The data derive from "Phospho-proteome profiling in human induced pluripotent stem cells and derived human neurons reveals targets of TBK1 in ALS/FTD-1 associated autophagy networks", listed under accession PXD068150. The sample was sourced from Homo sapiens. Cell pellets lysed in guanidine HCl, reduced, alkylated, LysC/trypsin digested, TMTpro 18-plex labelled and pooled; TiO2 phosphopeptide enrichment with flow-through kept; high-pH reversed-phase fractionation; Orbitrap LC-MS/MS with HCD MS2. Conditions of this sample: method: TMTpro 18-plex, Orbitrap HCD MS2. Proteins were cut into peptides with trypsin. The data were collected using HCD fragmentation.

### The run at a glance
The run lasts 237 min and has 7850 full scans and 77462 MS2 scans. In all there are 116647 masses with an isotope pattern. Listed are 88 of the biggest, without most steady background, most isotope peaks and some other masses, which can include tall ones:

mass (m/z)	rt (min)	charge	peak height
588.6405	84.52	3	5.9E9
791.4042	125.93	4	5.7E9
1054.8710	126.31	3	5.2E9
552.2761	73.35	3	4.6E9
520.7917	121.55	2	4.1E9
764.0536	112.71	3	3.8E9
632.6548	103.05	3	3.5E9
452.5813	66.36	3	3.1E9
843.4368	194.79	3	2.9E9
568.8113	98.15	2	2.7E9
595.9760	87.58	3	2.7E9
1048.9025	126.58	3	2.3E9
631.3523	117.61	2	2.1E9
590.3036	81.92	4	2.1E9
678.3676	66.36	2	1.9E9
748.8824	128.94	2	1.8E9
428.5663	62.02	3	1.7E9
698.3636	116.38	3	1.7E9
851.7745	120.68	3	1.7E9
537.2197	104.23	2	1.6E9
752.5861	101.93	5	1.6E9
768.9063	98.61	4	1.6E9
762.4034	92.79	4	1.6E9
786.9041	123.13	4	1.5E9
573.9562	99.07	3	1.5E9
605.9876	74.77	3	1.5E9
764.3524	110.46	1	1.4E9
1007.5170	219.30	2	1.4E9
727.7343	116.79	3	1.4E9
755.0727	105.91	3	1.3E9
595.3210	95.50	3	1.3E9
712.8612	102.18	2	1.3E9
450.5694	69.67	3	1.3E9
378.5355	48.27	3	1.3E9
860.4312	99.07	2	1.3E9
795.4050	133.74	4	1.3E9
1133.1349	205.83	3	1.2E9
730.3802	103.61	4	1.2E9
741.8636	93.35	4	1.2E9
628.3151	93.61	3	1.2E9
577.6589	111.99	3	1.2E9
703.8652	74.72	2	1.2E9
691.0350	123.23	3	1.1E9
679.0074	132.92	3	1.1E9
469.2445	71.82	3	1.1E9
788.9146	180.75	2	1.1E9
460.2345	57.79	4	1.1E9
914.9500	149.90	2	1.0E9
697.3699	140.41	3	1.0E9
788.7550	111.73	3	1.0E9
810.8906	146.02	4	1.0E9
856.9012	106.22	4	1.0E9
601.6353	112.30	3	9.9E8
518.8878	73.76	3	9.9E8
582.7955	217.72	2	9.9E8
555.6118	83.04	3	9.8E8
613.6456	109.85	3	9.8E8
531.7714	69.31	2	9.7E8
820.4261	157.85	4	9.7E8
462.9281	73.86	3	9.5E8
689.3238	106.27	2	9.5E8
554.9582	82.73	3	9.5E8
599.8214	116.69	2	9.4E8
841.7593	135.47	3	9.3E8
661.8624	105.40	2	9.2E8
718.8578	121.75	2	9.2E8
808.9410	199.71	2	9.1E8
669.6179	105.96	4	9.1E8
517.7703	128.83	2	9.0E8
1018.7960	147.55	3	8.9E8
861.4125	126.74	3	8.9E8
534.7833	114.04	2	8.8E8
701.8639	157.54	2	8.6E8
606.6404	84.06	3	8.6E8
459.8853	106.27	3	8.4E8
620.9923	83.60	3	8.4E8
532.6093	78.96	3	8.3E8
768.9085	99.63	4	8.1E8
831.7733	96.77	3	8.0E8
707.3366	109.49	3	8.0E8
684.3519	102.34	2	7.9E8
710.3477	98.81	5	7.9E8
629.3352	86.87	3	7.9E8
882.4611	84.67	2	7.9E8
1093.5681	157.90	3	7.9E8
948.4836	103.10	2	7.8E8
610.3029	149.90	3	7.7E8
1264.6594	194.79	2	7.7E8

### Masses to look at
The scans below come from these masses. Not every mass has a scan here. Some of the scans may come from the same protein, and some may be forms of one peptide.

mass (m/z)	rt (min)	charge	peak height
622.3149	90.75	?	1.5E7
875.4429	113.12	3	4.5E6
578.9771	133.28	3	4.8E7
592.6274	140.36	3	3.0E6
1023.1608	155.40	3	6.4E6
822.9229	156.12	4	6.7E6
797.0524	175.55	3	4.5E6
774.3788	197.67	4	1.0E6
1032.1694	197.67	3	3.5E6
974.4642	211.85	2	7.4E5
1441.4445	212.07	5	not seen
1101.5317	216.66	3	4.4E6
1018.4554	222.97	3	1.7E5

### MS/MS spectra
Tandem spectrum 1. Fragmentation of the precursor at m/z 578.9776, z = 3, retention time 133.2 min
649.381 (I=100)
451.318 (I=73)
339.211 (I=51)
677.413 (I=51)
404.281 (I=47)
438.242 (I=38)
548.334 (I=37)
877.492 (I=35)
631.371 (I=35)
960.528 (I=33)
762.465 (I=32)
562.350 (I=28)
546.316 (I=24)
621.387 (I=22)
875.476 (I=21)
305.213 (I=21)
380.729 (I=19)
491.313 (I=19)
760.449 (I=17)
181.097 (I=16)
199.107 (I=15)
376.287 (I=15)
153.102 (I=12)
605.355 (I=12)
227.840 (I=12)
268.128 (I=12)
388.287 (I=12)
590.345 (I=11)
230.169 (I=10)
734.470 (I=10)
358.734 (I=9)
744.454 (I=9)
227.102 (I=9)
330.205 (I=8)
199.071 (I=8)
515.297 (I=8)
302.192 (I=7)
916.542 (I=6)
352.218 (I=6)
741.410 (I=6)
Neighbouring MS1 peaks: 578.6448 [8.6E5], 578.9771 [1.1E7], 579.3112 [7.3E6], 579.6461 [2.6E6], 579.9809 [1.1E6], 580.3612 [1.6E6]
Identified fragments: 451.318 = y1, 677.413 = y3, 339.211 = y3++, 404.281 = b1, 491.313 = b2, 548.334 = b3, 649.381 = b4, 762.465 = b5, 877.492 = b6, 562.350 = y2-H2O, 330.205 = y3-H2O++, 760.449 = y4-H3PO4, 380.729 = y4-H3PO4++, 875.476 = y5-H3PO4, 438.242 = y5-H3PO4++, 631.371 = b4-H2O, 744.454 = b5-H2O, 960.528 = b7-H3PO4, 376.287 = a1, 621.387 = a4, 734.470 = a5, 546.316 = p-H3PO4+++, 199.107 = internal PE-CO, 227.102 = internal PE, 305.213 = tag ion
Sequence: [+304.2071]-VSGTLDT[+79.9663]PEK[+304.2071]
Chance of being right: 99%

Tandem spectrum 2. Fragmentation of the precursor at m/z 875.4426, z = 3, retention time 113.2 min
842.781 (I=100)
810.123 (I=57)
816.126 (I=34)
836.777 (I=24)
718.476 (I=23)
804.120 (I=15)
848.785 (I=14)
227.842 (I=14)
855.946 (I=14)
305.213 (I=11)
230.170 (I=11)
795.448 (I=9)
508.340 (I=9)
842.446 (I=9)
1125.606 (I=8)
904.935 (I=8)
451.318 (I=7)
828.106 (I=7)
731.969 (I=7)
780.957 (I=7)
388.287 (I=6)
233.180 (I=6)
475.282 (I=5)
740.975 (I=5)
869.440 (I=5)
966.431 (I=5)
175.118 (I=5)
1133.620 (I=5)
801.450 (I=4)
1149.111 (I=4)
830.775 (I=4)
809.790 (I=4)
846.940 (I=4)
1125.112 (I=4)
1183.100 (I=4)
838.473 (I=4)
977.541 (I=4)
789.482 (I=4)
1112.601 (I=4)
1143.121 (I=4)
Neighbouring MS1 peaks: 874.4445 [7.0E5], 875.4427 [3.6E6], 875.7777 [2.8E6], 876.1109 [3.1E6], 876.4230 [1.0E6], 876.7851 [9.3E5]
Identified fragments: 451.318 = y1, 508.340 = y2, 718.476 = y4, 780.957 = y8++, 838.473 = y9++, 731.969 = y8-H3PO4++, 789.482 = y9-H3PO4++, 977.541 = y13-H3PO4++, 475.282 = b2-H3PO4, 966.431 = b7-H3PO4, 904.935 = b11-H3PO4++, 842.781 = p-H3PO4+++, 869.440 = p-H2O+++, 305.213 = tag ion
Sequence: [+304.2071]-TS[+79.9663]SSSDDSK[+304.2071]RS[+79.9663]PLGK[+304.2071]
Chance of being right: 60%
Other possibilities: [+304.2071]-T[+79.9663]SSSSDDSK[+304.2071]RS[+79.9663]PLGK[+304.2071], probability 10%; [+304.2071]-TS[+79.9663]SSSDDS[+79.9663]K[+304.2071]RSPLGK[+304.2071], probability 5%
Localization is not certain.

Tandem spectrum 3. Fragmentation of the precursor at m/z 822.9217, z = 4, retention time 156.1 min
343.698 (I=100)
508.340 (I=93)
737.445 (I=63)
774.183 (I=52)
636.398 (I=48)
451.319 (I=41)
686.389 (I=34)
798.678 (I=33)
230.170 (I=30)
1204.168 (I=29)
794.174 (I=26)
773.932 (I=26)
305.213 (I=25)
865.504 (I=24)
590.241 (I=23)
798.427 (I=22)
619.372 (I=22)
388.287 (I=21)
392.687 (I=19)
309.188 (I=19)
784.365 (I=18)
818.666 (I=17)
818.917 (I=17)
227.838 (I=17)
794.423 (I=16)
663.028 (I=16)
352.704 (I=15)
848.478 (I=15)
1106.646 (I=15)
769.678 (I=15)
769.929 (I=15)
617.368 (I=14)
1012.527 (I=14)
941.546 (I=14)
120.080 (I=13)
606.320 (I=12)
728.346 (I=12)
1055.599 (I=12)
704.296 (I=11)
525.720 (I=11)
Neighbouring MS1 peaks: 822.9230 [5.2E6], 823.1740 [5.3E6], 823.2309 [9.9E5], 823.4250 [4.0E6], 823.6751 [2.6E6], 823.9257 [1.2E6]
Identified fragments: 451.319 = y1, 508.340 = y2, 636.398 = y3, 737.445 = y4, 865.504 = y5, 1106.646 = y7, 941.546 = y11++, 1055.599 = y13++, 1204.168 = y16++, 525.720 = b6++, 590.241 = b7++, 704.296 = b9++, 728.346 = b13+++, 619.372 = y3-NH3, 848.478 = y5-NH3, 617.368 = b3-H3PO4, 309.188 = b3-H3PO4++, 784.365 = b4-H3PO4, 392.687 = b4-H3PO4++, 798.427 = p-H3PO4++++, 818.666 = p-NH3++++, 305.213 = tag ion, 798.678 = p-H3PO4++++ isotope, 818.917 = p-NH3++++ isotope
Sequence: [+304.2071]-RSS[+79.9663]S[+79.9663]PAELDLK[+304.2071]DDLQQTQGK[+304.2071]
Chance of being right: 60%
Other possibilities: [+304.2071]-RS[+79.9663]SS[+79.9663]PAELDLK[+304.2071]DDLQQTQGK[+304.2071], probability 40%
Localization is not certain.

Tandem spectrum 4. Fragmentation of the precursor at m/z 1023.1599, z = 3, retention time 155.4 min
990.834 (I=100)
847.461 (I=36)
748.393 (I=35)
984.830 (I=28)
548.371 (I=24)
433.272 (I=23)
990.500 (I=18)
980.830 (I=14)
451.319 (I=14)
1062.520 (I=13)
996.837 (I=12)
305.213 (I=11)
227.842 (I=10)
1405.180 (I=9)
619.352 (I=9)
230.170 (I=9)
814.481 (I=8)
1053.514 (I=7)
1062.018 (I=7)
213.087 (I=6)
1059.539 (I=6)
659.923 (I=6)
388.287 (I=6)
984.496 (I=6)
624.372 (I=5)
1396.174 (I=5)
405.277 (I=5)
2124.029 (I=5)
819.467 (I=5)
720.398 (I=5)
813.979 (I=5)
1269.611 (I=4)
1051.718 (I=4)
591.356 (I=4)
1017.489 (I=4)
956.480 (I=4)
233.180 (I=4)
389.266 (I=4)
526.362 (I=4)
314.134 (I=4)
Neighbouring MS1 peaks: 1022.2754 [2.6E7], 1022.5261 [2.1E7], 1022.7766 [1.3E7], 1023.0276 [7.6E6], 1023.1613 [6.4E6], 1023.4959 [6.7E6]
Identified fragments: 451.319 = y1, 389.266 = y4++, 433.272 = b1, 619.352 = b2, 748.393 = b3, 847.461 = b4, 1059.539 = b6, 624.372 = y9-H3PO4++, 1062.018 = y17-H3PO4++, 405.277 = a1, 591.356 = a2, 720.398 = a3, 819.467 = a4, 990.500 = p-H3PO4+++, 1017.489 = p-NH3+++, 314.134 = internal PDT, 305.213 = tag ion, 1062.520 = y17-H3PO4++ isotope
Sequence: [+304.2071]-QWEVPDTASEC[+57.0215]DSLNSS[+79.9663]IGRK[+304.2071]
Chance of being right: 35%
Other possibilities: [+304.2071]-QWEVPDTASEC[+57.0215]DS[+79.9663]LNSSIGRK[+304.2071], probability 30%; [+304.2071]-QWEVPDTASEC[+57.0215]DSLNS[+79.9663]SIGRK[+304.2071], probability 20%
Localization is not certain.

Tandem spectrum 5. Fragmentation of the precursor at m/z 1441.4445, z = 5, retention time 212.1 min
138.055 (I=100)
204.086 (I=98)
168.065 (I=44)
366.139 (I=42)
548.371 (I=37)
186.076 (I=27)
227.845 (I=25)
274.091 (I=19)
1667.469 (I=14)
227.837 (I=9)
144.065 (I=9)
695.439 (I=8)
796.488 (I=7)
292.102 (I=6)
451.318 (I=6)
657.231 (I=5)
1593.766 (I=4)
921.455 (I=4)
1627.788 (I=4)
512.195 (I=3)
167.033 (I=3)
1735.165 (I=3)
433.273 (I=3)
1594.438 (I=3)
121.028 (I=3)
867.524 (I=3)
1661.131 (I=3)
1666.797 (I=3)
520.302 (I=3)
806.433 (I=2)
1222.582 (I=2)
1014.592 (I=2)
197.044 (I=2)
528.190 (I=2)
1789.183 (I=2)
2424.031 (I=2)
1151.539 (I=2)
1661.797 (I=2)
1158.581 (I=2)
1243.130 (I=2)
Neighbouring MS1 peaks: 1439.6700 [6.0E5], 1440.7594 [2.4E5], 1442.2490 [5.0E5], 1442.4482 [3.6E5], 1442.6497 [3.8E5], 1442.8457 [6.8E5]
Identified fragments: none made
Sequence: no reliable match

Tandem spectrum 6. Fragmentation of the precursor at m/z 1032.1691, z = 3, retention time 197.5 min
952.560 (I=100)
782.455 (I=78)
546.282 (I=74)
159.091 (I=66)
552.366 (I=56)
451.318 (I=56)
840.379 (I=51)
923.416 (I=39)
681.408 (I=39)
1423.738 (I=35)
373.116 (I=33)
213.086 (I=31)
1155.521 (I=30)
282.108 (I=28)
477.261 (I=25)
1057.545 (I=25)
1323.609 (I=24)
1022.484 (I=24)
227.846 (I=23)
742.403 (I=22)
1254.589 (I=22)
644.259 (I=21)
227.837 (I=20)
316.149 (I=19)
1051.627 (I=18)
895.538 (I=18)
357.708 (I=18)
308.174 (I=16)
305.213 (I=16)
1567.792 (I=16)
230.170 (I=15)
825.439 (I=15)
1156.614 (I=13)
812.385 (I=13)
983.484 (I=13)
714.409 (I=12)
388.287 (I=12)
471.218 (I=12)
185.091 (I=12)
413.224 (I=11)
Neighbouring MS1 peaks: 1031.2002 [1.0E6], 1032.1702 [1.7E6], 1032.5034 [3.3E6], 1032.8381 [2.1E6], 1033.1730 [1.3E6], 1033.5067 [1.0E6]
Identified fragments: 451.318 = y1, 552.366 = y2, 681.408 = y3, 782.455 = y4, 895.538 = y5, 952.560 = y6, 1051.627 = y7, 1423.738 = y10, 1567.792 = y12, 477.261 = b2, 644.259 = b3, 840.379 = b5, 1155.521 = b8, 1254.589 = b9, 546.282 = b3-H3PO4, 742.403 = b5-H3PO4, 923.416 = b6-H2O, 1022.484 = b7-H2O, 1057.545 = b8-H3PO4, 1156.614 = b9-H3PO4, 1323.609 = b10-H2O, 812.385 = a5, 185.091 = internal SP, 213.086 = internal PD, 316.149 = internal TVD, 373.116 = internal PDC[+57.0215], 159.091 = imm(W), 305.213 = tag ion
Sequence: [+304.2071]-GDS[+79.9663]PVTVDVSWGSPDC[+57.0215]VGLTETK[+304.2071]
Chance of being right: 99%

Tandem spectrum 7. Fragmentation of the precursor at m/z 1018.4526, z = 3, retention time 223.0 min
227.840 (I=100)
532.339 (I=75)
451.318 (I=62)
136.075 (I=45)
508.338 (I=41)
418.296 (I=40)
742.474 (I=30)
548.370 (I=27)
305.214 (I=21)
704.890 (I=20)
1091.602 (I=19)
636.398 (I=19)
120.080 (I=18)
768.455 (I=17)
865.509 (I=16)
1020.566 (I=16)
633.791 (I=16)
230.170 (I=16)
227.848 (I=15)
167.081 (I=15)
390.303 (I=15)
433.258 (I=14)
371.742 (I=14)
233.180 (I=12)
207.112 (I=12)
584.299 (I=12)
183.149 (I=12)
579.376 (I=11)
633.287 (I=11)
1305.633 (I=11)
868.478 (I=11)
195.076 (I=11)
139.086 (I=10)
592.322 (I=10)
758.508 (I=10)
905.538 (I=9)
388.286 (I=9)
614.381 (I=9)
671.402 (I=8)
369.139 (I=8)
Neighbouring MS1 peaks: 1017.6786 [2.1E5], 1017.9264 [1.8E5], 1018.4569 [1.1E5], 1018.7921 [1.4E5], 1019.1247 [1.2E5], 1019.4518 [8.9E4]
Identified fragments: 451.318 = y1, 508.338 = y2, 636.398 = y3, 633.287 = y8++, 418.296 = b1, 532.339 = b2, 742.474 = b4, 905.538 = b5, 1020.566 = b6, 1091.602 = b7, 868.478 = y5-H3PO4, 584.299 = y8-H3PO4++, 390.303 = a1, 136.075 = imm(Y), 305.214 = tag ion, 633.791 = y8++ isotope
Sequence: [+304.2071]-INPIYDALS[+79.9663]YSS[+79.9663]PSDS[+79.9663]YQGK[+304.2071]
Chance of being right: 40%
Other possibilities: [+304.2071]-INPIYDALSYS[+79.9663]S[+79.9663]PSDS[+79.9663]YQGK[+304.2071], probability 25%; [+304.2071]-INPIYDALS[+79.9663]YS[+79.9663]SPSDS[+79.9663]YQGK[+304.2071], probability 10%; [+304.2071]-INPIYDALSY[+79.9663]SS[+79.9663]PSDS[+79.9663]YQGK[+304.2071], probability 5%
Localization is not certain.

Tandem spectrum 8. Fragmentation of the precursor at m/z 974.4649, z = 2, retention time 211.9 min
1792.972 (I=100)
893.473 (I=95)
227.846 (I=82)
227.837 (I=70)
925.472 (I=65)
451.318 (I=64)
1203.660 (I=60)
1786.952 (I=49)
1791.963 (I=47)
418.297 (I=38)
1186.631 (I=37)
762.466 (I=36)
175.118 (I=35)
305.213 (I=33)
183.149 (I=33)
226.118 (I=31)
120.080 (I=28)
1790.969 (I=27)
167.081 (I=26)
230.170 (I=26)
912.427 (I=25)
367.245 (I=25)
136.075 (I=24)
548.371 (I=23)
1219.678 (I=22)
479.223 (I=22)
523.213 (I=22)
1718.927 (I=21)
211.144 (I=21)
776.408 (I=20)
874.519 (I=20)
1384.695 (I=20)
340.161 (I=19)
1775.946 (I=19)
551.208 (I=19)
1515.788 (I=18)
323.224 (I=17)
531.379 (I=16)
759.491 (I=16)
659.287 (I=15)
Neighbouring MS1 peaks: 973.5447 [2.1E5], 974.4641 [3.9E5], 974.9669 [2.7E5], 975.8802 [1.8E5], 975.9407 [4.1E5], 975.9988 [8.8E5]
Identified fragments: 175.118 = y1, 418.297 = b1, 531.379 = b2, 759.491 = b4, 874.519 = b5, 659.287 = y5-H3PO4, 925.472 = p-H3PO4++, 305.213 = tag ion
Sequence: [+304.2071]-LLLDDLGM[+15.9949]NS[+79.9663]WDR
Chance of being right: 90%

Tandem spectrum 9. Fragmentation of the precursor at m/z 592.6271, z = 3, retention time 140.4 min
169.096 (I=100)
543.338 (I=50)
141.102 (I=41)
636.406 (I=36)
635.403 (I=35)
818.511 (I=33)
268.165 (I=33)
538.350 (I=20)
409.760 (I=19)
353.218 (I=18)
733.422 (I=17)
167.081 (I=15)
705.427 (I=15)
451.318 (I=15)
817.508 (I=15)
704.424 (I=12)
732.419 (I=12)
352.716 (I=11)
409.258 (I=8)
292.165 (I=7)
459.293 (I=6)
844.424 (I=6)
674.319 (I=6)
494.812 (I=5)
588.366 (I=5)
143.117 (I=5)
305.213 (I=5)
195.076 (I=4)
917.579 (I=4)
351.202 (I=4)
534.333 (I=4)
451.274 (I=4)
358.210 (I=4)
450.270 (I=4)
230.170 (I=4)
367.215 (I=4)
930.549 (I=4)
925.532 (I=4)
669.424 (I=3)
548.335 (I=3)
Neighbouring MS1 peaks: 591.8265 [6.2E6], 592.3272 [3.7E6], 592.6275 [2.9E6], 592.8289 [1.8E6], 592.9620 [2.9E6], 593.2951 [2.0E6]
Identified fragments: 674.319 = y5, 844.424 = y7, 588.366 = b3-H3PO4, 305.213 = tag ion
Sequence: [+304.2071]-S[+79.9663]TLVM[+15.9949]GIQQENR
Chance of being right: 40%
Other possibilities: [+304.2071]-ST[+79.9663]LVM[+15.9949]GIQQENR, probability 35%
Localization is not certain.

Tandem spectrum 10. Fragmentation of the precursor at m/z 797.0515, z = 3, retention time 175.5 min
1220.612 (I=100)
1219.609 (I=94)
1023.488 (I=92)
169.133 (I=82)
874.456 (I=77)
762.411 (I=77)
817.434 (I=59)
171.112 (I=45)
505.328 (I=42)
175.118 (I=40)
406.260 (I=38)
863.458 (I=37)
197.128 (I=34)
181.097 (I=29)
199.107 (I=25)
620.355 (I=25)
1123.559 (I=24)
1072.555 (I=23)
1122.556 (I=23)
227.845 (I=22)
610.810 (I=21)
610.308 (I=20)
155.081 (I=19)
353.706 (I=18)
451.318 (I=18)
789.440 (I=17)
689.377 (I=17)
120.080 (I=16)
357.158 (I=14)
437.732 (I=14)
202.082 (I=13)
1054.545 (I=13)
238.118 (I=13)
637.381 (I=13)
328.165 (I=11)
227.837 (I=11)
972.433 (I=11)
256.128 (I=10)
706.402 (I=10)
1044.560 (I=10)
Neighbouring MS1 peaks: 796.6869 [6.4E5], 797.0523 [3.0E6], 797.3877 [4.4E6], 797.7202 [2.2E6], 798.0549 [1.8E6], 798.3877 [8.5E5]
Identified fragments: 175.118 = y1, 762.411 = y6, 863.458 = y7, 1023.488 = y8, 1122.556 = y9, 1219.609 = y10, 610.308 = y10++, 406.260 = b1, 505.328 = b2, 620.355 = b3, 972.433 = b6, 689.377 = b4-H3PO4, 817.434 = b5-H3PO4, 874.456 = b6-H3PO4, 1072.555 = b8-H3PO4, 155.081 = internal GP, 169.133 = internal PV-CO, 171.112 = internal PT-CO, 181.097 = internal PT-H2O, 197.128 = internal PV, 199.107 = internal PT, 238.118 = internal GPT-H2O, 256.128 = internal GPT, 357.158 = internal PVC[+57.0215], 120.080 = imm(F), 610.810 = y10++ isotope, 1123.559 = y9 isotope, 1220.612 = y10 isotope
Sequence: [+304.2071]-TVDS[+79.9663]QGPTPVC[+57.0215]TPTFLER
Chance of being right: 99%

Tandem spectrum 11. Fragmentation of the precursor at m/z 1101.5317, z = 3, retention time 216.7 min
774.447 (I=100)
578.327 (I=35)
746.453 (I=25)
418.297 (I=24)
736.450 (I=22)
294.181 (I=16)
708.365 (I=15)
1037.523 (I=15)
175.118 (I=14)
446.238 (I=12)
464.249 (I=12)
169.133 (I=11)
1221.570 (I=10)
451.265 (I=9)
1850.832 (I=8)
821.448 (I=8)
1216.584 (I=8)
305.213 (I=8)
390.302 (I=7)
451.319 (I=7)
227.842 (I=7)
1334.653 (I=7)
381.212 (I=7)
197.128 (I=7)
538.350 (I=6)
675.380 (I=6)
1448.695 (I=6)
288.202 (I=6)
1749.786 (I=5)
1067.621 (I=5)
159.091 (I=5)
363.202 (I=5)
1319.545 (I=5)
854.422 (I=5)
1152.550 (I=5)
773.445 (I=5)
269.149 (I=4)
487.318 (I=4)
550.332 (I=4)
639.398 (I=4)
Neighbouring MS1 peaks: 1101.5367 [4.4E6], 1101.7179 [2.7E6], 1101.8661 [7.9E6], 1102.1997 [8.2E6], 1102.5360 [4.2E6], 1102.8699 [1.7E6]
Identified fragments: 175.118 = y1, 288.202 = y2, 451.265 = y3, 708.365 = y5, 821.448 = y6, 1037.523 = y8, 1152.550 = y9, 1319.545 = y10, 418.297 = b1, 578.327 = b2, 675.380 = b3, 774.447 = b4, 1067.621 = b7, 1221.570 = y10-H3PO4, 1334.653 = y11-H3PO4, 1448.695 = y12-H3PO4, 1749.786 = y15-H3PO4, 1850.832 = y16-H3PO4, 390.302 = a1, 550.332 = a2, 746.453 = a4, 169.133 = internal PV-CO, 197.128 = internal PV, 294.181 = internal PVP, 381.212 = internal PPVS, 305.213 = tag ion
Sequence: [+304.2071]-IC[+57.0215]PVPPVSTVTGDENIS[+79.9663]DSEIEQYLR
Chance of being right: 99%

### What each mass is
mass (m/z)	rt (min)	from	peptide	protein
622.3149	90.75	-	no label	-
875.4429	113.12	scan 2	[+304.2071]-TS[+79.9663]SSSDDSK[+304.2071]RS[+79.9663]PLGK[+304.2071] (uncertain)	ZDHHC5, if the peptide is right
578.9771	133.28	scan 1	[+304.2071]-VSGTLDT[+79.9663]PEK[+304.2071]	NIFK
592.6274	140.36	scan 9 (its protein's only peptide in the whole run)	[+304.2071]-S[+79.9663]TLVM[+15.9949]GIQQENR (only a guess)	FGFR1OP2, if the peptide is right (rests on one peptide)
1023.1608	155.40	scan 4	[+304.2071]-QWEVPDTASEC[+57.0215]DSLNSS[+79.9663]IGRK[+304.2071] (site uncertain)	STIM2
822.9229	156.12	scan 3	[+304.2071]-RSS[+79.9663]S[+79.9663]PAELDLK[+304.2071]DDLQQTQGK[+304.2071] (site uncertain)	RALGAPA2
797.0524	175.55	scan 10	[+304.2071]-TVDS[+79.9663]QGPTPVC[+57.0215]TPTFLER	NIFK
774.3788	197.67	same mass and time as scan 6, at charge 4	[+304.2071]-GDS[+79.9663]PVTVDVSWGSPDC[+57.0215]VGLTETK[+304.2071]	STIM2
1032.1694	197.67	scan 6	[+304.2071]-GDS[+79.9663]PVTVDVSWGSPDC[+57.0215]VGLTETK[+304.2071]	STIM2
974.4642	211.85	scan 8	[+304.2071]-LLLDDLGM[+15.9949]NS[+79.9663]WDR	RALGAPA2
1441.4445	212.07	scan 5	no label	-
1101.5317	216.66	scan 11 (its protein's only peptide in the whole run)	[+304.2071]-IC[+57.0215]PVPPVSTVTGDENIS[+79.9663]DSEIEQYLR	BRF2 (rests on one peptide)
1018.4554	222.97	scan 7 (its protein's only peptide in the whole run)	[+304.2071]-INPIYDALS[+79.9663]YSS[+79.9663]PSDS[+79.9663]YQGK[+304.2071] (site uncertain)	NECTIN2 (rests on one peptide)

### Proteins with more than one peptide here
- Scans 1 and 10: 2 peptides of MKI67 FHA domain-interacting nucleolar phosphoprotein (NIFK, Q9BYG3). These scans cover residues 217-244 of its 293 residues.
- Scans 3 and 8: 2 peptides of Ral GTPase-activating protein subunit alpha-2 (RALGAPA2, Q2PPJ7). These scans cover residues 818-837 and 1606-1618 of its 1873 residues.
- Scans 4 and 6: 2 peptides of Stromal interaction molecule 2 (STIM2, Q9P246). These scans cover residues 587-607 and 638-660 of its 746 residues.